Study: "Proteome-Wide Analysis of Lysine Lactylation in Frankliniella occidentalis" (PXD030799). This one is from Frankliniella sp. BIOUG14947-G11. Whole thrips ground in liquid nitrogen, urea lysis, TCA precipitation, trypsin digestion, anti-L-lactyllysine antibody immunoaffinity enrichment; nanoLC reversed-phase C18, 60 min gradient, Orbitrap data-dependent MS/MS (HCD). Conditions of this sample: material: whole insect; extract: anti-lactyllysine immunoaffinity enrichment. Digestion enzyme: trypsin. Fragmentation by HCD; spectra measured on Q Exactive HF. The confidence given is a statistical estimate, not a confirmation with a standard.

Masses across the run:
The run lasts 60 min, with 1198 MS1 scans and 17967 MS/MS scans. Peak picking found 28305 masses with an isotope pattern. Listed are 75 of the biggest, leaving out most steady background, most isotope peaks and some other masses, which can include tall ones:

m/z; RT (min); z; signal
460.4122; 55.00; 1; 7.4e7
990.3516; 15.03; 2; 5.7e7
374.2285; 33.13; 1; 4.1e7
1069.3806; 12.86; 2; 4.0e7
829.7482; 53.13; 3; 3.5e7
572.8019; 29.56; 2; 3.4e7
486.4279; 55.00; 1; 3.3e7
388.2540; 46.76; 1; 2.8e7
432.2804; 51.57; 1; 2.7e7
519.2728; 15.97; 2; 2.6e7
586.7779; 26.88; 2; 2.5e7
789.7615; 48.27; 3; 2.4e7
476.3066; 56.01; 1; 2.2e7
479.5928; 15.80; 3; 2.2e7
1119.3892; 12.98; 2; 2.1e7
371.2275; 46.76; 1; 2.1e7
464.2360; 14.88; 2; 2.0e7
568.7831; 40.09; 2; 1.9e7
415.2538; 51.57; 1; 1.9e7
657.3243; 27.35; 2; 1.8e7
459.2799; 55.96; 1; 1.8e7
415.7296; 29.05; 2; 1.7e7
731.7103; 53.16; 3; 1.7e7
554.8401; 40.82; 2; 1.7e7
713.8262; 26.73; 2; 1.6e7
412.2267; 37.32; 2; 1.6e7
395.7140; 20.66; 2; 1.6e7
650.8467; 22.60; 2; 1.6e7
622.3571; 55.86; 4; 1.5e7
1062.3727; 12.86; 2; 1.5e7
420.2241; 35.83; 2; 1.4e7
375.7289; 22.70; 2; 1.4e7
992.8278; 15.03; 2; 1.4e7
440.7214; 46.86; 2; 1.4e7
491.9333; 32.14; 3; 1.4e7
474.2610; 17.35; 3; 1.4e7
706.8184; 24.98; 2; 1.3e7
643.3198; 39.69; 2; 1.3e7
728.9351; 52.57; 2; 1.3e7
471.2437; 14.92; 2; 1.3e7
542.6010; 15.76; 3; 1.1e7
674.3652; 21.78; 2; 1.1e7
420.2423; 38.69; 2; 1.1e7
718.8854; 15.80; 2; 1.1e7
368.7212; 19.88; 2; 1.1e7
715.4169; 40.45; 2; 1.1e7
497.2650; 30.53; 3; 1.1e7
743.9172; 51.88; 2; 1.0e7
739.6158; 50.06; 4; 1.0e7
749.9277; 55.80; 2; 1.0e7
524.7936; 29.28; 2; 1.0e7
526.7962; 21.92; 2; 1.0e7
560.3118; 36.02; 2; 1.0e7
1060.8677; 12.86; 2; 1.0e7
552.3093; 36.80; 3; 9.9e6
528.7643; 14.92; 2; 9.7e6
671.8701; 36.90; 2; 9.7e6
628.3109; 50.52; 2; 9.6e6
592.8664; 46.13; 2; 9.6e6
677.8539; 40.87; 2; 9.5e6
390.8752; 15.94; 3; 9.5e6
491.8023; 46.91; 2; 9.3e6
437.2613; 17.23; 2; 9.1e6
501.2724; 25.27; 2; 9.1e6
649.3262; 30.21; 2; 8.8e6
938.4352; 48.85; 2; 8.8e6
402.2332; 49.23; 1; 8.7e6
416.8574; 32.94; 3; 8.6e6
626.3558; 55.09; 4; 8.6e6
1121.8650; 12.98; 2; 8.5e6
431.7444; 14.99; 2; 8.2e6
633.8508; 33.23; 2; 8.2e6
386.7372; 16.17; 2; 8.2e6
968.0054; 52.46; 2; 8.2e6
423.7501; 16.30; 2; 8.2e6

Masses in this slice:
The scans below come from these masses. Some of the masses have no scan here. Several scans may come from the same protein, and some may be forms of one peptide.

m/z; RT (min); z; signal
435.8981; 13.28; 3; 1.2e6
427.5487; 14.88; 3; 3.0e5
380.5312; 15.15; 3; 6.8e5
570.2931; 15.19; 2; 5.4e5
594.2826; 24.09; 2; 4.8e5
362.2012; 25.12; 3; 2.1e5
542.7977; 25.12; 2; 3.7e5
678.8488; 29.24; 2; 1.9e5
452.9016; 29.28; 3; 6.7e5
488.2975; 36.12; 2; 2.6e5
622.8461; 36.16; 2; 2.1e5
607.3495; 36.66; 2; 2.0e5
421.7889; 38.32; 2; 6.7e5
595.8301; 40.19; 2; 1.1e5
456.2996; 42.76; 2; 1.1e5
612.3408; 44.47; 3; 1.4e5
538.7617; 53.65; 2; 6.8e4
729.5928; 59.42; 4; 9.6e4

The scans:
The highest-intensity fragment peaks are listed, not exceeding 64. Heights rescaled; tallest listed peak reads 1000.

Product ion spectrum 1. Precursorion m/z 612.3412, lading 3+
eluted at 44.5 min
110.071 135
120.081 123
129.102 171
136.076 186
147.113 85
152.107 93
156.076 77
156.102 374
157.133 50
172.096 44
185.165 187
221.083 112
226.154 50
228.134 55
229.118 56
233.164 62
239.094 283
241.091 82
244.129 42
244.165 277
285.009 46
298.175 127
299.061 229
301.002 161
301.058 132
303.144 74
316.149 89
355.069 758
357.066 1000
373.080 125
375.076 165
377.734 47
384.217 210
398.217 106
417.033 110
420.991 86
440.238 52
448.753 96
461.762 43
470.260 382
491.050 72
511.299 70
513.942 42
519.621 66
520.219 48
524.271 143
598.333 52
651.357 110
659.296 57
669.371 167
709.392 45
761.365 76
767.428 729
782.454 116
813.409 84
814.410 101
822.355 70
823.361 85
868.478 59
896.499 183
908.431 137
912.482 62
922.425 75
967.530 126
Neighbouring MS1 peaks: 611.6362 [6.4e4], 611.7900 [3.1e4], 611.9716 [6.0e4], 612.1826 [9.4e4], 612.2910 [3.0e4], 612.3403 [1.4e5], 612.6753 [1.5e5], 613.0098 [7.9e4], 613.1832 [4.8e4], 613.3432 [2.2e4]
Suggested sequence: FIHLSALNATPK[+72.0211]PEPK
Est. probability: 90%
Other candidates: nothing close
Assignments:
110.071 135 (imm H)
120.081 123 (imm F)
129.102 171 (y_1-H2O)
136.076 186 (n/a)
147.113 85 (y_1)
152.107 93 (n/a)
156.076 77 (n/a)
156.102 374 (n/a)
157.133 50 (n/a)
172.096 44 (n/a)
185.165 187 (n/a)
221.083 112 (n/a)
226.154 50 (y_2-H2O)
228.134 55 (n/a)
229.118 56 (n/a)
233.164 62 (a_2)
239.094 283 (n/a)
241.091 82 (n/a)
244.129 42 (n/a)
244.165 277 (y_2)
285.009 46 (n/a)
298.175 127 (n/a)
299.061 229 (n/a)
301.002 161 (n/a)
301.058 132 (n/a)
303.144 74 (n/a)
316.149 89 (n/a)
355.069 758 (n/a)
357.066 1000 (n/a)
373.080 125 (n/a)
375.076 165 (n/a)
377.734 47 (n/a)
384.217 210 (y_6^2)
398.217 106 (b_3)
417.033 110 (n/a)
420.991 86 (n/a)
440.238 52 (b_8-NH3^2)
448.753 96 (b_8^2)
461.762 43 (n/a)
470.260 382 (y_4)
491.050 72 (n/a)
511.299 70 (b_4)
513.942 42 (n/a)
519.621 66 (n/a)
520.219 48 (n/a)
524.271 143 (internal-PK[+72.0211]PE)
598.333 52 (b_5)
651.357 110 (b_6-H2O)
659.296 57 (n/a)
669.371 167 (b_6)
709.392 45 (n/a)
761.365 76 (n/a)
767.428 729 (y_6)
782.454 116 (b_7)
813.409 84 (n/a)
814.410 101 (n/a)
822.355 70 (n/a)
823.361 85 (n/a)
868.478 59 (y_7)
896.499 183 (b_8)
908.431 137 (n/a)
912.482 62 (n/a)
922.425 75 (n/a)
967.530 126 (b_9)

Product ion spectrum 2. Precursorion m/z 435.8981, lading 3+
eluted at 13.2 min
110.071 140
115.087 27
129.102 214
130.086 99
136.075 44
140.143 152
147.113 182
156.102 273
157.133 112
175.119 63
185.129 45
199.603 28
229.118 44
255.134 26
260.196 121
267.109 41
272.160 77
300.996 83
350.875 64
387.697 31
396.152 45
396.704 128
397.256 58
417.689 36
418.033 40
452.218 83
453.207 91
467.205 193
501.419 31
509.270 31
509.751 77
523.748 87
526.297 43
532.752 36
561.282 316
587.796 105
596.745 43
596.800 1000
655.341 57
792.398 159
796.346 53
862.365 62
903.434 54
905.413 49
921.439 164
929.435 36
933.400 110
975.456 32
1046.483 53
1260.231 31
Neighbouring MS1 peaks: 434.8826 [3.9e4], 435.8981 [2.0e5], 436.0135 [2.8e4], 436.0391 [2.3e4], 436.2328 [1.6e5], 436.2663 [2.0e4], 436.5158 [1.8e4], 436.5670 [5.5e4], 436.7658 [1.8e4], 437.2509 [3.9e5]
Suggested sequence: IAK[+72.0211]EHEEHLK
Est. probability: 90%
Other candidates: nothing close
Assignments:
110.071 140 (imm H)
115.087 27 (n/a)
129.102 214 (y_1-H2O)
130.086 99 (y_1-NH3)
136.075 44 (n/a)
140.143 152 (n/a)
147.113 182 (y_1)
156.102 273 (n/a)
157.133 112 (a_2)
175.119 63 (n/a)
185.129 45 (b_2)
199.603 28 (n/a)
229.118 44 (n/a)
255.134 26 (n/a)
260.196 121 (y_2)
267.109 41 (internal-EH)
272.160 77 (internal-AK[+72.0211])
300.996 83 (n/a)
350.875 64 (n/a)
387.697 31 (y_6-H2O^2)
396.152 45 (internal-EHE)
396.704 128 (y_6^2)
397.256 58 (y_3)
417.689 36 (n/a)
418.033 40 (n/a)
452.218 83 (y_7-H2O^2)
453.207 91 (n/a)
467.205 193 (n/a)
501.419 31 (n/a)
509.270 31 (y_4-NH3)
509.751 77 (n/a)
523.748 87 (b_8^2)
526.297 43 (y_4)
532.752 36 (n/a)
561.282 316 (y_8^2)
587.796 105 (y_9-H2O^2)
596.745 43 (n/a)
596.800 1000 (y_9^2)
655.341 57 (y_5)
792.398 159 (y_6)
796.346 53 (n/a)
862.365 62 (n/a)
903.434 54 (y_7-H2O)
905.413 49 (n/a)
921.439 164 (y_7)
929.435 36 (n/a)
933.400 110 (n/a)
975.456 32 (n/a)
1046.483 53 (b_8)
1260.231 31 (n/a)

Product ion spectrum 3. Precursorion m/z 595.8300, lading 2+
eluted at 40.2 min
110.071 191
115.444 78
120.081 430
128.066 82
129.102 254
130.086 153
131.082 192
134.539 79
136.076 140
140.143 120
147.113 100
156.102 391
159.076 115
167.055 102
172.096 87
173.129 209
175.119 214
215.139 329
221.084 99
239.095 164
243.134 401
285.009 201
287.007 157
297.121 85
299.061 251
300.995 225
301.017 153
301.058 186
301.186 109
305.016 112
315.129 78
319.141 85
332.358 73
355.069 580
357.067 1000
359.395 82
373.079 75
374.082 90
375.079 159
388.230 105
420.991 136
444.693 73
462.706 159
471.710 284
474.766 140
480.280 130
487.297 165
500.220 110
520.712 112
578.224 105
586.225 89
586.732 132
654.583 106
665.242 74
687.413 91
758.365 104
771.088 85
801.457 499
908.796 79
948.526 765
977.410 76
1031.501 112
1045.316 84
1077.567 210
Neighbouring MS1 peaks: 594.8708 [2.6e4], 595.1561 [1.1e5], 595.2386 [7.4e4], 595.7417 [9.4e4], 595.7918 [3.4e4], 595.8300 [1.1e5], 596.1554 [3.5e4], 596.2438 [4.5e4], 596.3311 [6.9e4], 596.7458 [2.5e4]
Suggested sequence: IEFGGK[+72.0211]VVNR
Est. probability: 90%
Other candidates: nothing close
Assignments:
110.071 191 (n/a)
115.444 78 (n/a)
120.081 430 (imm F)
128.066 82 (n/a)
129.102 254 (n/a)
130.086 153 (n/a)
131.082 192 (n/a)
134.539 79 (n/a)
136.076 140 (n/a)
140.143 120 (n/a)
147.113 100 (n/a)
156.102 391 (n/a)
159.076 115 (n/a)
167.055 102 (n/a)
172.096 87 (n/a)
173.129 209 (n/a)
175.119 214 (y_1)
215.139 329 (a_2)
221.084 99 (n/a)
239.095 164 (n/a)
243.134 401 (b_2)
285.009 201 (n/a)
287.007 157 (n/a)
297.121 85 (n/a)
299.061 251 (n/a)
300.995 225 (n/a)
301.017 153 (n/a)
301.058 186 (n/a)
301.186 109 (n/a)
305.016 112 (n/a)
315.129 78 (n/a)
319.141 85 (n/a)
332.358 73 (n/a)
355.069 580 (n/a)
357.067 1000 (n/a)
359.395 82 (n/a)
373.079 75 (n/a)
374.082 90 (n/a)
375.079 159 (n/a)
388.230 105 (y_3)
420.991 136 (n/a)
444.693 73 (n/a)
462.706 159 (n/a)
471.710 284 (n/a)
474.766 140 (y_8^2)
480.280 130 (n/a)
487.297 165 (y_4)
500.220 110 (n/a)
520.712 112 (n/a)
578.224 105 (n/a)
586.225 89 (n/a)
586.732 132 (n/a)
654.583 106 (n/a)
665.242 74 (n/a)
687.413 91 (y_5)
758.365 104 (n/a)
771.088 85 (n/a)
801.457 499 (y_7)
908.796 79 (n/a)
948.526 765 (y_8)
977.410 76 (n/a)
1031.501 112 (n/a)
1045.316 84 (n/a)
1077.567 210 (y_9)

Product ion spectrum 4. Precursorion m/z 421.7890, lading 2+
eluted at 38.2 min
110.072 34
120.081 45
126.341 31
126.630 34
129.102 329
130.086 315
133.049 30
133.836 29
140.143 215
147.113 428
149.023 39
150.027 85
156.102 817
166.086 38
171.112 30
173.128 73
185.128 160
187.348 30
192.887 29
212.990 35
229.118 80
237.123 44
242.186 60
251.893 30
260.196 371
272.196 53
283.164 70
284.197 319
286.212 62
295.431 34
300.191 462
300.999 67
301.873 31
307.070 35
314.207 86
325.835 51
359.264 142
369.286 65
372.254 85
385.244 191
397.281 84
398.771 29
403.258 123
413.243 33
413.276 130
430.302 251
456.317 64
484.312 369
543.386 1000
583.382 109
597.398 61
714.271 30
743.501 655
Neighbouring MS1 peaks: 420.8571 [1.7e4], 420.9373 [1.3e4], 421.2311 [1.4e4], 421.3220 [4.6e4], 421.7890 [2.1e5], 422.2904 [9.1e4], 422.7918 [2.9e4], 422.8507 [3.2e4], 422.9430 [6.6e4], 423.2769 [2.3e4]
Suggested sequence: VK[+72.0211]LAVLK
Est. probability: 90%
Other candidates: nothing close
Assignments:
110.072 34 (n/a)
120.081 45 (n/a)
126.341 31 (n/a)
126.630 34 (n/a)
129.102 329 (y_1-H2O)
130.086 315 (y_1-NH3)
133.049 30 (n/a)
133.836 29 (n/a)
140.143 215 (n/a)
147.113 428 (y_1)
149.023 39 (n/a)
150.027 85 (n/a)
156.102 817 (n/a)
166.086 38 (n/a)
171.112 30 (internal-AV)
173.128 73 (n/a)
185.128 160 (internal-LA)
187.348 30 (n/a)
192.887 29 (n/a)
212.990 35 (n/a)
229.118 80 (n/a)
237.123 44 (n/a)
242.186 60 (y_2-H2O)
251.893 30 (n/a)
260.196 371 (y_2)
272.196 53 (y_5^2)
283.164 70 (b_2-NH3)
284.197 319 (internal-LAV)
286.212 62 (internal-K[+72.0211]L-CO)
295.431 34 (n/a)
300.191 462 (b_2)
300.999 67 (n/a)
301.873 31 (n/a)
307.070 35 (n/a)
314.207 86 (internal-K[+72.0211]L)
325.835 51 (n/a)
359.264 142 (y_3)
369.286 65 (n/a)
372.254 85 (y_6^2)
385.244 191 (internal-K[+72.0211]LA)
397.281 84 (internal-LAVL)
398.771 29 (n/a)
403.258 123 (n/a)
413.243 33 (n/a)
413.276 130 (b_3)
430.302 251 (y_4)
456.317 64 (a_4)
484.312 369 (b_4)
543.386 1000 (y_5)
583.382 109 (b_5)
597.398 61 (n/a)
714.271 30 (n/a)
743.501 655 (y_6)

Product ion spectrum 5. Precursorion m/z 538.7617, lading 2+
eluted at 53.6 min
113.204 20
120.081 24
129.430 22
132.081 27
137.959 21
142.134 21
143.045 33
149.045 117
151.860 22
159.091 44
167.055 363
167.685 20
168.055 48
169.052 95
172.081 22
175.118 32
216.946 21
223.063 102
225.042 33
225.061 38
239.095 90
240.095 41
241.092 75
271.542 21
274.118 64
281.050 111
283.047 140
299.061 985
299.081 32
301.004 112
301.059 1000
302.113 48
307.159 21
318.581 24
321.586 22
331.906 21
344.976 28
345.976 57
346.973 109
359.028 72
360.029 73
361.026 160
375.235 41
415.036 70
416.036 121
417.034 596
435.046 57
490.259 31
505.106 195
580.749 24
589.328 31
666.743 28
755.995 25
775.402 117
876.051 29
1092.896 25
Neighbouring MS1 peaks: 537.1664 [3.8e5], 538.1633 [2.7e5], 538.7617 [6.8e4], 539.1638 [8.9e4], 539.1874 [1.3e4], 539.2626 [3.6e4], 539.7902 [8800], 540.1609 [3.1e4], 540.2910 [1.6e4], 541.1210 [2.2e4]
Suggested sequence: DWWVDK[+72.0211]R
Est. probability: 40%
Other candidates: nothing close
Assignments:
113.204 20 (n/a)
120.081 24 (n/a)
129.430 22 (n/a)
132.081 27 (n/a)
137.959 21 (n/a)
142.134 21 (n/a)
143.045 33 (n/a)
149.045 117 (n/a)
151.860 22 (n/a)
159.091 44 (imm W)
167.055 363 (n/a)
167.685 20 (n/a)
168.055 48 (n/a)
169.052 95 (n/a)
172.081 22 (n/a)
175.118 32 (y_1)
216.946 21 (n/a)
223.063 102 (n/a)
225.042 33 (n/a)
225.061 38 (n/a)
239.095 90 (n/a)
240.095 41 (n/a)
241.092 75 (n/a)
271.542 21 (n/a)
274.118 64 (a_2)
281.050 111 (n/a)
283.047 140 (n/a)
299.061 985 (n/a)
299.081 32 (n/a)
301.004 112 (n/a)
301.059 1000 (n/a)
302.113 48 (b_2)
307.159 21 (n/a)
318.581 24 (n/a)
321.586 22 (n/a)
331.906 21 (n/a)
344.976 28 (n/a)
345.976 57 (n/a)
346.973 109 (n/a)
359.028 72 (n/a)
360.029 73 (n/a)
361.026 160 (n/a)
375.235 41 (y_2)
415.036 70 (n/a)
416.036 121 (n/a)
417.034 596 (n/a)
435.046 57 (n/a)
490.259 31 (y_3)
505.106 195 (n/a)
580.749 24 (n/a)
589.328 31 (y_4)
666.743 28 (n/a)
755.995 25 (n/a)
775.402 117 (y_5)
876.051 29 (n/a)
1092.896 25 (n/a)

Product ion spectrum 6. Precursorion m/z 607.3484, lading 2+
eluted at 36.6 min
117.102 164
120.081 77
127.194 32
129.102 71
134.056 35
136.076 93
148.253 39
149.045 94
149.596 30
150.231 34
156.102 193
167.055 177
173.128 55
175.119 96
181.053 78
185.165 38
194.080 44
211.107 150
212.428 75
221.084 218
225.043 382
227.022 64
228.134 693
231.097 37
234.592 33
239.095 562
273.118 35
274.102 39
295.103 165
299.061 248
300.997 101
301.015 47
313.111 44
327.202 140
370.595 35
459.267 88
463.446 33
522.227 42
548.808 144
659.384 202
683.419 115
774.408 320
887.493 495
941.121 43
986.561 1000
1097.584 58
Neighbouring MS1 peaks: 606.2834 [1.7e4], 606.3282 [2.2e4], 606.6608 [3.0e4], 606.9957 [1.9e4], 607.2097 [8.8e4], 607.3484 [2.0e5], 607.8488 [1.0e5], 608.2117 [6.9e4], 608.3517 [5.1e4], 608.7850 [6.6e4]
Suggested sequence: VQVIDK[+72.0211]NGIR
Est. probability: 90%
Other candidates: nothing close
Assignments:
117.102 164 (n/a)
120.081 77 (n/a)
127.194 32 (n/a)
129.102 71 (n/a)
134.056 35 (n/a)
136.076 93 (n/a)
148.253 39 (n/a)
149.045 94 (n/a)
149.596 30 (n/a)
150.231 34 (n/a)
156.102 193 (n/a)
167.055 177 (n/a)
173.128 55 (n/a)
175.119 96 (y_1)
181.053 78 (n/a)
185.165 38 (n/a)
194.080 44 (n/a)
211.107 150 (b_2-NH3)
212.428 75 (n/a)
221.084 218 (n/a)
225.043 382 (n/a)
227.022 64 (n/a)
228.134 693 (b_2)
231.097 37 (n/a)
234.592 33 (n/a)
239.095 562 (n/a)
273.118 35 (n/a)
274.102 39 (n/a)
295.103 165 (n/a)
299.061 248 (n/a)
300.997 101 (n/a)
301.015 47 (n/a)
313.111 44 (n/a)
327.202 140 (b_3)
370.595 35 (n/a)
459.267 88 (y_4)
463.446 33 (n/a)
522.227 42 (n/a)
548.808 144 (y_9-H2O^2)
659.384 202 (y_5)
683.419 115 (n/a)
774.408 320 (y_6)
887.493 495 (y_7)
941.121 43 (n/a)
986.561 1000 (y_8)
1097.584 58 (y_9-NH3)

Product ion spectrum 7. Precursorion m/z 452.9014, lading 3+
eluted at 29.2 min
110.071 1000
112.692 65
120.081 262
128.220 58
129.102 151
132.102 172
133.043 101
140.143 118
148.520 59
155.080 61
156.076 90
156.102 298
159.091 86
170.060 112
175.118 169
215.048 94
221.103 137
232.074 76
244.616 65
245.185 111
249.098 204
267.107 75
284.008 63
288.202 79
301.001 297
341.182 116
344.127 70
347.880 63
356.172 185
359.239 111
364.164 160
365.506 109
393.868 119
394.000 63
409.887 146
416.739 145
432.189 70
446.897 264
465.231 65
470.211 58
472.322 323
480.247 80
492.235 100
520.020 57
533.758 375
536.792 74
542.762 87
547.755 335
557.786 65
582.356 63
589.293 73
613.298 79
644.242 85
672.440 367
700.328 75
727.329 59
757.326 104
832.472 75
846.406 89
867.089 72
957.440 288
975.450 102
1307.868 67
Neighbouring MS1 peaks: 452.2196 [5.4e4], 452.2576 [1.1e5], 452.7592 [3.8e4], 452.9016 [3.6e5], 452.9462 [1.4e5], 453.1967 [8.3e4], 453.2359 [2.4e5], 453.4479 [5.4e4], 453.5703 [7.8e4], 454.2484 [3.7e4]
Suggested sequence: EHEEHLK[+72.0211]HLL
Est. probability: 90%
Other candidates: nothing close
Assignments:
110.071 1000 (imm H)
112.692 65 (n/a)
120.081 262 (n/a)
128.220 58 (n/a)
129.102 151 (n/a)
132.102 172 (y_1)
133.043 101 (n/a)
140.143 118 (n/a)
148.520 59 (n/a)
155.080 61 (n/a)
156.076 90 (n/a)
156.102 298 (n/a)
159.091 86 (n/a)
170.060 112 (n/a)
175.118 169 (n/a)
215.048 94 (n/a)
221.103 137 (n/a)
232.074 76 (n/a)
244.616 65 (n/a)
245.185 111 (y_2)
249.098 204 (b_2-H2O)
267.107 75 (b_2)
284.008 63 (n/a)
288.202 79 (n/a)
301.001 297 (n/a)
341.182 116 (n/a)
344.127 70 (n/a)
347.880 63 (n/a)
356.172 185 (n/a)
359.239 111 (n/a)
364.164 160 (n/a)
365.506 109 (n/a)
393.868 119 (n/a)
394.000 63 (n/a)
409.887 146 (y_9^3)
416.739 145 (n/a)
432.189 70 (n/a)
446.897 264 (parent-H2O^3)
465.231 65 (n/a)
470.211 58 (n/a)
472.322 323 (n/a)
480.247 80 (n/a)
492.235 100 (n/a)
520.020 57 (n/a)
533.758 375 (n/a)
536.792 74 (y_8-H2O^2)
542.762 87 (n/a)
547.755 335 (b_8-H2O^2)
557.786 65 (n/a)
582.356 63 (y_4)
589.293 73 (n/a)
613.298 79 (b_9^2)
644.242 85 (b_5-H2O)
672.440 367 (n/a)
700.328 75 (n/a)
727.329 59 (n/a)
757.326 104 (b_6-H2O)
832.472 75 (n/a)
846.406 89 (n/a)
867.089 72 (n/a)
957.440 288 (b_7-H2O)
975.450 102 (b_7)
1307.868 67 (n/a)

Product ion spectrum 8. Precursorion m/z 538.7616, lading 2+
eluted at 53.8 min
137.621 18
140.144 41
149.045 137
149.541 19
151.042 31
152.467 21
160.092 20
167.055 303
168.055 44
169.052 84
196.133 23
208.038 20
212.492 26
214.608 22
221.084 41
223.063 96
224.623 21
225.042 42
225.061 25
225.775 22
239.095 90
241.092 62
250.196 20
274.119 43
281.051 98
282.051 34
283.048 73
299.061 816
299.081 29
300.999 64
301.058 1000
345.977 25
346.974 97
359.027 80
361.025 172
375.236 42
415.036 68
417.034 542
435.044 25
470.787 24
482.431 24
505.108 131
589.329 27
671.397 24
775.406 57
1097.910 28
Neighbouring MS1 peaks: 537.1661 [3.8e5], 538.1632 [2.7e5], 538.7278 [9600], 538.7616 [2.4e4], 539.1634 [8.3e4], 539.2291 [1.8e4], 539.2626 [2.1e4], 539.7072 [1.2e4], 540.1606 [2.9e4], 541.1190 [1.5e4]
Suggested sequence: DWWVDK[+72.0211]R
Est. probability: 40%
Other candidates: nothing close
Assignments:
137.621 18 (n/a)
140.144 41 (n/a)
149.045 137 (n/a)
149.541 19 (n/a)
151.042 31 (n/a)
152.467 21 (n/a)
160.092 20 (n/a)
167.055 303 (n/a)
168.055 44 (n/a)
169.052 84 (n/a)
196.133 23 (n/a)
208.038 20 (n/a)
212.492 26 (n/a)
214.608 22 (n/a)
221.084 41 (n/a)
223.063 96 (n/a)
224.623 21 (n/a)
225.042 42 (n/a)
225.061 25 (n/a)
225.775 22 (n/a)
239.095 90 (n/a)
241.092 62 (n/a)
250.196 20 (n/a)
274.119 43 (a_2)
281.051 98 (n/a)
282.051 34 (n/a)
283.048 73 (n/a)
299.061 816 (n/a)
299.081 29 (n/a)
300.999 64 (n/a)
301.058 1000 (n/a)
345.977 25 (n/a)
346.974 97 (n/a)
359.027 80 (n/a)
361.025 172 (n/a)
375.236 42 (y_2)
415.036 68 (n/a)
417.034 542 (n/a)
435.044 25 (n/a)
470.787 24 (n/a)
482.431 24 (n/a)
505.108 131 (n/a)
589.329 27 (y_4)
671.397 24 (n/a)
775.406 57 (y_5)
1097.910 28 (n/a)

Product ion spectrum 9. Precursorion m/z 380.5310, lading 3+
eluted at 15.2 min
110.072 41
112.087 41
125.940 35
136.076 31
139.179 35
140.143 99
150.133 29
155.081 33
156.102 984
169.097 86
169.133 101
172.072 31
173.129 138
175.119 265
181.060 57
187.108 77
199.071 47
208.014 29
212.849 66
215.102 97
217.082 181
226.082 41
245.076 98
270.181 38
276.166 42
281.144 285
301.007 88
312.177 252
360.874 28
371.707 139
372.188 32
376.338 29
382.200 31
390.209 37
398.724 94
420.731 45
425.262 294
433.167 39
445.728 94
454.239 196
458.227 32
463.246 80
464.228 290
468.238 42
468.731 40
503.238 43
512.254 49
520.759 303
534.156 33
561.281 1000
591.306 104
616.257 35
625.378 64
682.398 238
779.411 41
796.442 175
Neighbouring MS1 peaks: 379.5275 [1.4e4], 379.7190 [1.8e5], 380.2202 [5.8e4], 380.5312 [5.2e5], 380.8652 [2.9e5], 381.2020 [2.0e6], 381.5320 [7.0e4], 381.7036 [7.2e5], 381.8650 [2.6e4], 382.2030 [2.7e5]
Suggested sequence: VDENGK[+72.0211]IHR
Est. probability: 90%
Other candidates: nothing close
Assignments:
110.072 41 (imm H)
112.087 41 (imm R-NH3)
125.940 35 (n/a)
136.076 31 (n/a)
139.179 35 (n/a)
140.143 99 (n/a)
150.133 29 (n/a)
155.081 33 (n/a)
156.102 984 (n/a)
169.097 86 (n/a)
169.133 101 (n/a)
172.072 31 (n/a)
173.129 138 (n/a)
175.119 265 (y_1)
181.060 57 (n/a)
187.108 77 (a_2)
199.071 47 (n/a)
208.014 29 (n/a)
212.849 66 (n/a)
215.102 97 (b_2)
217.082 181 (n/a)
226.082 41 (n/a)
245.076 98 (n/a)
270.181 38 (n/a)
276.166 42 (n/a)
281.144 285 (n/a)
301.007 88 (n/a)
312.177 252 (y_2)
360.874 28 (n/a)
371.707 139 (n/a)
372.188 32 (internal-NGK[+72.0211])
376.338 29 (n/a)
382.200 31 (n/a)
390.209 37 (y_6-NH3^2)
398.724 94 (y_6^2)
420.731 45 (n/a)
425.262 294 (y_3)
433.167 39 (n/a)
445.728 94 (n/a)
454.239 196 (y_7-H2O^2)
458.227 32 (n/a)
463.246 80 (y_7^2)
464.228 290 (n/a)
468.238 42 (n/a)
468.731 40 (n/a)
503.238 43 (n/a)
512.254 49 (n/a)
520.759 303 (y_8^2)
534.156 33 (n/a)
561.281 1000 (n/a)
591.306 104 (n/a)
616.257 35 (n/a)
625.378 64 (y_4)
682.398 238 (y_5)
779.411 41 (y_6-NH3)
796.442 175 (y_6)

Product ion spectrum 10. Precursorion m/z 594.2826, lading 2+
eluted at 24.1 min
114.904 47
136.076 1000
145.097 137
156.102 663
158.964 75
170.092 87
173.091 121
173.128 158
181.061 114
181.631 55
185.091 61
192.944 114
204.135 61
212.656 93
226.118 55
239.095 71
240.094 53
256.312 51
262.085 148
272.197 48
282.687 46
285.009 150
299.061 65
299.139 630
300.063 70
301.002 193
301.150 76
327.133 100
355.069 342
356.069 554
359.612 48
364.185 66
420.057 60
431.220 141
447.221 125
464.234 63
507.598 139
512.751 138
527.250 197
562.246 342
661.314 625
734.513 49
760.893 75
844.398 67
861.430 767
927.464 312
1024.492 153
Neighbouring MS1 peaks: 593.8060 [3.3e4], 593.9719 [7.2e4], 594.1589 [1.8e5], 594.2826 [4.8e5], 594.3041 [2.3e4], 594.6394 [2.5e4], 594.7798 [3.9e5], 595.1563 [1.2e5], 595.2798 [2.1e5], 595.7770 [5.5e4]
Suggested sequence: YYK[+72.0211]VDENGK
Est. probability: 90%
Other candidates: nothing close
Assignments:
114.904 47 (n/a)
136.076 1000 (imm Y)
145.097 137 (n/a)
156.102 663 (n/a)
158.964 75 (n/a)
170.092 87 (n/a)
173.091 121 (n/a)
173.128 158 (n/a)
181.061 114 (n/a)
181.631 55 (n/a)
185.091 61 (n/a)
192.944 114 (n/a)
204.135 61 (y_2)
212.656 93 (n/a)
226.118 55 (n/a)
239.095 71 (n/a)
240.094 53 (n/a)
256.312 51 (n/a)
262.085 148 (n/a)
272.197 48 (n/a)
282.687 46 (n/a)
285.009 150 (n/a)
299.061 65 (n/a)
299.139 630 (a_2)
300.063 70 (n/a)
301.002 193 (n/a)
301.150 76 (y_3-NH3)
327.133 100 (b_2)
355.069 342 (n/a)
356.069 554 (n/a)
359.612 48 (n/a)
364.185 66 (internal-YK[+72.0211])
420.057 60 (n/a)
431.220 141 (y_7^2)
447.221 125 (y_4)
464.234 63 (n/a)
507.598 139 (n/a)
512.751 138 (y_8^2)
527.250 197 (b_3)
562.246 342 (y_5)
661.314 625 (y_6)
734.513 49 (n/a)
760.893 75 (n/a)
844.398 67 (y_7-NH3)
861.430 767 (y_7)
927.464 312 (n/a)
1024.492 153 (y_8)

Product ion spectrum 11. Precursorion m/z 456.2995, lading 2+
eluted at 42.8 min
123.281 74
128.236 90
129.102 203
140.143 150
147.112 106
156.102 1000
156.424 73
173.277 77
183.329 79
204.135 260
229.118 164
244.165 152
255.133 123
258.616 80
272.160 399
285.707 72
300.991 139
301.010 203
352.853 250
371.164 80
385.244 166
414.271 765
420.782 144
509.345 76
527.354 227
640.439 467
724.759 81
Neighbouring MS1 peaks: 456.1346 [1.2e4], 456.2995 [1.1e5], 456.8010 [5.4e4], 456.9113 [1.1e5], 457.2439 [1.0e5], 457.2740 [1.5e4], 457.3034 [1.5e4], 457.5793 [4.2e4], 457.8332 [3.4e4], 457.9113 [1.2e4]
Suggested sequence: AK[+72.0211]LLPLGK
Est. probability: 90%
Other candidates: nothing close
Assignments:
123.281 74 (n/a)
128.236 90 (n/a)
129.102 203 (y_1-H2O)
140.143 150 (n/a)
147.112 106 (y_1)
156.102 1000 (n/a)
156.424 73 (n/a)
173.277 77 (n/a)
183.329 79 (n/a)
204.135 260 (y_2)
229.118 164 (n/a)
244.165 152 (a_2)
255.133 123 (b_2-NH3)
258.616 80 (n/a)
272.160 399 (b_2)
285.707 72 (n/a)
300.991 139 (n/a)
301.010 203 (n/a)
352.853 250 (n/a)
371.164 80 (n/a)
385.244 166 (b_3)
414.271 765 (y_4)
420.782 144 (y_7^2)
509.345 76 (n/a)
527.354 227 (y_5)
640.439 467 (y_6)
724.759 81 (n/a)

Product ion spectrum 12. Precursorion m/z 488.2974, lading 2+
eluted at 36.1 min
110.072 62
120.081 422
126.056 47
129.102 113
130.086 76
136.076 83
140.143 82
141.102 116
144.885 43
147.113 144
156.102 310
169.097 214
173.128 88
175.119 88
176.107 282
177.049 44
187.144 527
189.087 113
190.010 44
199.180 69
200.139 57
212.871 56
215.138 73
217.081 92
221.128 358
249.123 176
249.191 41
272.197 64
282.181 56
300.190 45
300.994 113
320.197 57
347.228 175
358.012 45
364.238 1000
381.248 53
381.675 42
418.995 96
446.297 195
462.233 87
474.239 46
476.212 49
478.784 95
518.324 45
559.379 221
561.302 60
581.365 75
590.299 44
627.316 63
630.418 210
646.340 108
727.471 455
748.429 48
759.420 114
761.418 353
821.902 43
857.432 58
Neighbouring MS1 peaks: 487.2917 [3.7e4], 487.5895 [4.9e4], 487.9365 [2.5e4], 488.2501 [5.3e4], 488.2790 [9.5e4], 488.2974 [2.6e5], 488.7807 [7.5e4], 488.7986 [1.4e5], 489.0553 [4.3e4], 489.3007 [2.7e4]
Suggested sequence: FTPALVK[+72.0211]K
Est. probability: 90%
Other candidates: nothing close
Assignments:
110.072 62 (n/a)
120.081 422 (imm F)
126.056 47 (n/a)
129.102 113 (y_1-H2O)
130.086 76 (y_1-NH3)
136.076 83 (n/a)
140.143 82 (n/a)
141.102 116 (internal-PA-CO)
144.885 43 (n/a)
147.113 144 (y_1)
156.102 310 (n/a)
169.097 214 (internal-PA)
173.128 88 (n/a)
175.119 88 (n/a)
176.107 282 (n/a)
177.049 44 (n/a)
187.144 527 (n/a)
189.087 113 (n/a)
190.010 44 (n/a)
199.180 69 (n/a)
200.139 57 (n/a)
212.871 56 (n/a)
215.138 73 (n/a)
217.081 92 (n/a)
221.128 358 (a_2)
249.123 176 (b_2)
249.191 41 (n/a)
272.197 64 (internal-VK[+72.0211]-CO)
282.181 56 (internal-PAL)
300.190 45 (internal-VK[+72.0211])
300.994 113 (n/a)
320.197 57 (n/a)
347.228 175 (y_2)
358.012 45 (n/a)
364.238 1000 (y_6^2)
381.248 53 (internal-PALV)
381.675 42 (n/a)
418.995 96 (n/a)
446.297 195 (y_3)
462.233 87 (n/a)
474.239 46 (n/a)
476.212 49 (n/a)
478.784 95 (n/a)
518.324 45 (n/a)
559.379 221 (y_4)
561.302 60 (n/a)
581.365 75 (internal-PALVK[+72.0211])
590.299 44 (n/a)
627.316 63 (n/a)
630.418 210 (y_5)
646.340 108 (n/a)
727.471 455 (y_6)
748.429 48 (n/a)
759.420 114 (n/a)
761.418 353 (n/a)
821.902 43 (n/a)
857.432 58 (n/a)

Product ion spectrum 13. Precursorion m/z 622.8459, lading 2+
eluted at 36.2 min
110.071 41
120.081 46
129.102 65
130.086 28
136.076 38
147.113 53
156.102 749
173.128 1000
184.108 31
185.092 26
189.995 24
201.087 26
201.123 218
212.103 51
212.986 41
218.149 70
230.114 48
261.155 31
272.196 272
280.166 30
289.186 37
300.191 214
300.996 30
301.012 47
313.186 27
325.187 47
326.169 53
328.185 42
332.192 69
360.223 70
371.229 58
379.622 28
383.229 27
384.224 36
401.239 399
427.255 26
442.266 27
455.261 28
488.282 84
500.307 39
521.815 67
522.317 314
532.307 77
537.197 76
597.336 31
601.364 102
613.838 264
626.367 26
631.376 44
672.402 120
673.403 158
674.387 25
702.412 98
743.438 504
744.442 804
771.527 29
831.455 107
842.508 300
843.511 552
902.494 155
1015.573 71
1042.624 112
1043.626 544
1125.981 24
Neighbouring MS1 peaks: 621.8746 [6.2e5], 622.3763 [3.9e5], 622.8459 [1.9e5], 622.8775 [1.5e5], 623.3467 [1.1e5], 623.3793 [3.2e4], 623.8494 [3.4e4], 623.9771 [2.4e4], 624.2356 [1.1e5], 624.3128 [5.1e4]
Suggested sequence: QTLAEAVK[+72.0211]AGGK
Est. probability: 40%
Other candidates: nothing close
Assignments:
110.071 41 (n/a)
120.081 46 (n/a)
129.102 65 (y_1-H2O)
130.086 28 (y_1-NH3)
136.076 38 (n/a)
147.113 53 (y_1)
156.102 749 (n/a)
173.128 1000 (n/a)
184.108 31 (n/a)
185.092 26 (n/a)
189.995 24 (n/a)
201.087 26 (n/a)
201.123 218 (n/a)
212.103 51 (b_2-H2O)
212.986 41 (n/a)
218.149 70 (n/a)
230.114 48 (b_2)
261.155 31 (y_3)
272.196 272 (n/a)
280.166 30 (n/a)
289.186 37 (n/a)
300.191 214 (n/a)
300.996 30 (n/a)
301.012 47 (n/a)
313.186 27 (n/a)
325.187 47 (b_3-H2O)
326.169 53 (b_3-NH3)
328.185 42 (n/a)
332.192 69 (y_4)
360.223 70 (n/a)
371.229 58 (n/a)
379.622 28 (n/a)
383.229 27 (n/a)
384.224 36 (n/a)
401.239 399 (n/a)
427.255 26 (n/a)
442.266 27 (n/a)
455.261 28 (n/a)
488.282 84 (n/a)
500.307 39 (n/a)
521.815 67 (n/a)
522.317 314 (n/a)
532.307 77 (y_5)
537.197 76 (n/a)
597.336 31 (n/a)
601.364 102 (n/a)
613.838 264 (parent-H2O^2)
626.367 26 (n/a)
631.376 44 (y_6)
672.402 120 (n/a)
673.403 158 (n/a)
674.387 25 (n/a)
702.412 98 (y_7)
743.438 504 (n/a)
744.442 804 (n/a)
771.527 29 (n/a)
831.455 107 (y_8)
842.508 300 (n/a)
843.511 552 (n/a)
902.494 155 (y_9)
1015.573 71 (y_10)
1042.624 112 (n/a)
1043.626 544 (n/a)
1125.981 24 (n/a)

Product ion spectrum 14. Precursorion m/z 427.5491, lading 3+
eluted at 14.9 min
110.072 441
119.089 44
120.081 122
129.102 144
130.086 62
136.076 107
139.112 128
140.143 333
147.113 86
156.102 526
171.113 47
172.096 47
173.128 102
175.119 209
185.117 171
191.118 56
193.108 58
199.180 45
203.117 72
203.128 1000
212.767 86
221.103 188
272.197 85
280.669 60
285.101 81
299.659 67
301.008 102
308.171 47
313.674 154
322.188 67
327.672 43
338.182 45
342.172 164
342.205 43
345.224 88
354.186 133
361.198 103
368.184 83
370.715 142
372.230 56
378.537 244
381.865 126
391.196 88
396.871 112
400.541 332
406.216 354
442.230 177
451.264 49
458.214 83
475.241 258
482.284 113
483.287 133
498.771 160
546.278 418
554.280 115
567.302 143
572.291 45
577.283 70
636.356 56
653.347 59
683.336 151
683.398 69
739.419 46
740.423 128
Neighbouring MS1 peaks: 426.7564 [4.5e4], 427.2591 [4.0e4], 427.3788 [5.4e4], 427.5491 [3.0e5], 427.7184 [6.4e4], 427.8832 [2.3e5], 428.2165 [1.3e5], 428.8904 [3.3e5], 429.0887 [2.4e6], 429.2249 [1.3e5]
Suggested sequence: M[+15.9949]HLK[+72.0211]HANWR
Est. probability: 90%
Other candidates: nothing close
Assignments:
110.072 441 (imm H)
119.089 44 (n/a)
120.081 122 (n/a)
129.102 144 (n/a)
130.086 62 (n/a)
136.076 107 (n/a)
139.112 128 (n/a)
140.143 333 (n/a)
147.113 86 (n/a)
156.102 526 (n/a)
171.113 47 (n/a)
172.096 47 (n/a)
173.128 102 (n/a)
175.119 209 (y_1)
185.117 171 (n/a)
191.118 56 (n/a)
193.108 58 (n/a)
199.180 45 (n/a)
203.117 72 (n/a)
203.128 1000 (n/a)
212.767 86 (n/a)
221.103 188 (b_2-CH4SO)
272.197 85 (n/a)
280.669 60 (n/a)
285.101 81 (b_2)
299.659 67 (n/a)
301.008 102 (n/a)
308.171 47 (n/a)
313.674 154 (n/a)
322.188 67 (n/a)
327.672 43 (n/a)
338.182 45 (n/a)
342.172 164 (y_5^2)
342.205 43 (n/a)
345.224 88 (n/a)
354.186 133 (n/a)
361.198 103 (y_2)
368.184 83 (b_5^2)
370.715 142 (n/a)
372.230 56 (n/a)
378.537 244 (y_8^3)
381.865 126 (n/a)
391.196 88 (n/a)
396.871 112 (n/a)
400.541 332 (n/a)
406.216 354 (parent-CH4SO^3)
442.230 177 (y_6^2)
451.264 49 (internal-HLK[+72.0211])
458.214 83 (y_3-NH3)
475.241 258 (y_3)
482.284 113 (n/a)
483.287 133 (n/a)
498.771 160 (y_7^2)
546.278 418 (y_4)
554.280 115 (n/a)
567.302 143 (y_8^2)
572.291 45 (n/a)
577.283 70 (n/a)
636.356 56 (n/a)
653.347 59 (n/a)
683.336 151 (y_5)
683.398 69 (n/a)
739.419 46 (n/a)
740.423 128 (n/a)

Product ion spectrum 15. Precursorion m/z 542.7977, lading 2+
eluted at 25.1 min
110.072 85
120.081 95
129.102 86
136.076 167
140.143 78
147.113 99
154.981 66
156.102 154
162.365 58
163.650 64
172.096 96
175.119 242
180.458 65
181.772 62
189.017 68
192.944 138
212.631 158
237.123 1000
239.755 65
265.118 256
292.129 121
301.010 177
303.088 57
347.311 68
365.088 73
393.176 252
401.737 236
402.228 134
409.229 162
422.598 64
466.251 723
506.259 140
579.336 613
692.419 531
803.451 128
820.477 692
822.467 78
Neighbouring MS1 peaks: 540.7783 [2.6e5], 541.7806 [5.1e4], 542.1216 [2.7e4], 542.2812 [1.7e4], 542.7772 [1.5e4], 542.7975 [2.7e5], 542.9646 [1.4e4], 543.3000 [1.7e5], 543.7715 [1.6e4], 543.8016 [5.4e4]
Suggested sequence: TYQLIGPHR
Est. probability: 99%
Other candidates: nothing close
Assignments:
110.072 85 (imm H)
120.081 95 (n/a)
129.102 86 (n/a)
136.076 167 (imm Y)
140.143 78 (n/a)
147.113 99 (n/a)
154.981 66 (n/a)
156.102 154 (n/a)
162.365 58 (n/a)
163.650 64 (n/a)
172.096 96 (n/a)
175.119 242 (y_1)
180.458 65 (n/a)
181.772 62 (n/a)
189.017 68 (n/a)
192.944 138 (n/a)
212.631 158 (n/a)
237.123 1000 (a_2)
239.755 65 (n/a)
265.118 256 (b_2)
292.129 121 (internal-YQ)
301.010 177 (n/a)
303.088 57 (n/a)
347.311 68 (n/a)
365.088 73 (n/a)
393.176 252 (b_3)
401.737 236 (n/a)
402.228 134 (y_7-NH3^2)
409.229 162 (y_3)
422.598 64 (n/a)
466.251 723 (y_4)
506.259 140 (b_4)
579.336 613 (y_5)
692.419 531 (y_6)
803.451 128 (y_7-NH3)
820.477 692 (y_7)
822.467 78 (n/a)

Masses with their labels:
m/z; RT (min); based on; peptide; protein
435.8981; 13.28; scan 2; IAK[+72.0211]EHEEHLK; Uncharacterized protein LOC113202931 (A0A6J1RWG4)
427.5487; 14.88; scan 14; M[+15.9949]HLK[+72.0211]HANWR; Uncharacterized protein LOC113202931 (A0A6J1RWG4)
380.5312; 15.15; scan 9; VDENGK[+72.0211]IHR; Ubiquitin-40S ribosomal protein S27a (A0A6J1S5W8)
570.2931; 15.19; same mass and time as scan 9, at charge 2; VDENGK[+72.0211]IHR; Ubiquitin-40S ribosomal protein S27a (A0A6J1S5W8)
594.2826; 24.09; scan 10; YYK[+72.0211]VDENGK; Ubiquitin-40S ribosomal protein S27a (A0A6J1S5W8)
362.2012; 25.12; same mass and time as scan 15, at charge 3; TYQLIGPHR; NADH dehydrogenase [ubiquinone] 1 alpha subcomplex subunit 9, mitochondrial (A0A6J1SNG7)
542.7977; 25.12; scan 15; TYQLIGPHR; NADH dehydrogenase [ubiquinone] 1 alpha subcomplex subunit 9, mitochondrial (A0A6J1SNG7)
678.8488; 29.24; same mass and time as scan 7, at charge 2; EHEEHLK[+72.0211]HLL; Uncharacterized protein LOC113202931 (A0A6J1RWG4)
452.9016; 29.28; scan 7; EHEEHLK[+72.0211]HLL; Uncharacterized protein LOC113202931 (A0A6J1RWG4)
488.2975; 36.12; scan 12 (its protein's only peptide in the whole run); FTPALVK[+72.0211]K; Alpha-tocopherol transfer protein-like (A0A9C6X427) (rests on one peptide)
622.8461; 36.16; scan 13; QTLAEAVK[+72.0211]AGGK (only a guess); aldehyde dehydrogenase (NAD(+)) (A0A6J1S810), if the peptide is right
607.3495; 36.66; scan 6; VQVIDK[+72.0211]NGIR; Proteasome subunit beta (A0A6J1S9U4)
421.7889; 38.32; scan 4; VK[+72.0211]LAVLK; Ubiquitin-40S ribosomal protein S27a (A0A6J1S5W8)
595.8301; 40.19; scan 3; IEFGGK[+72.0211]VVNR; aldehyde dehydrogenase (NAD(+)) (A0A6J1S810)
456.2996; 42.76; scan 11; AK[+72.0211]LLPLGK; aldehyde dehydrogenase (NAD(+)) (A0A6J1S810)
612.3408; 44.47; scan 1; FIHLSALNATPK[+72.0211]PEPK; NADH dehydrogenase [ubiquinone] 1 alpha subcomplex subunit 9, mitochondrial (A0A6J1SNG7)
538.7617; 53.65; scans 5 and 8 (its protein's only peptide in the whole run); DWWVDK[+72.0211]R (only a guess); NADH dehydrogenase [ubiquinone] 1 beta subcomplex subunit 8, mitochondrial (A0A6J1SMA0), if the peptide is right (rests on one peptide)
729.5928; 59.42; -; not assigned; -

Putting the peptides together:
- Scans 1 and 15: 2 peptides of NADH dehydrogenase [ubiquinone] 1 alpha subcomplex subunit 9, mitochondrial (LOC113207666, A0A6J1SNG7, Frankliniella occidentalis). These scans cover residues 170-185 and 277-285 of its 401 residues.
- Scans 2, 7 and 14: 3 peptides of Uncharacterized protein LOC113202931 (LOC113202931, A0A6J1RWG4, Frankliniella occidentalis). These scans cover residues 28-36 and 74-86 of its 86 residues.
- Scans 3 and 11: 2 peptides of aldehyde dehydrogenase (NAD(+)) (LOC113204404, A0A6J1S810, Frankliniella occidentalis). These scans cover residues 122-129 and 396-405 of its 540 residues. Scan 13 may belong here too.
- Scans 4, 9 and 10: 3 peptides of Ubiquitin-40S ribosomal protein S27a (LOC113203885, A0A6J1S5W8, Frankliniella occidentalis). These scans cover residues 96-114 of its 154 residues.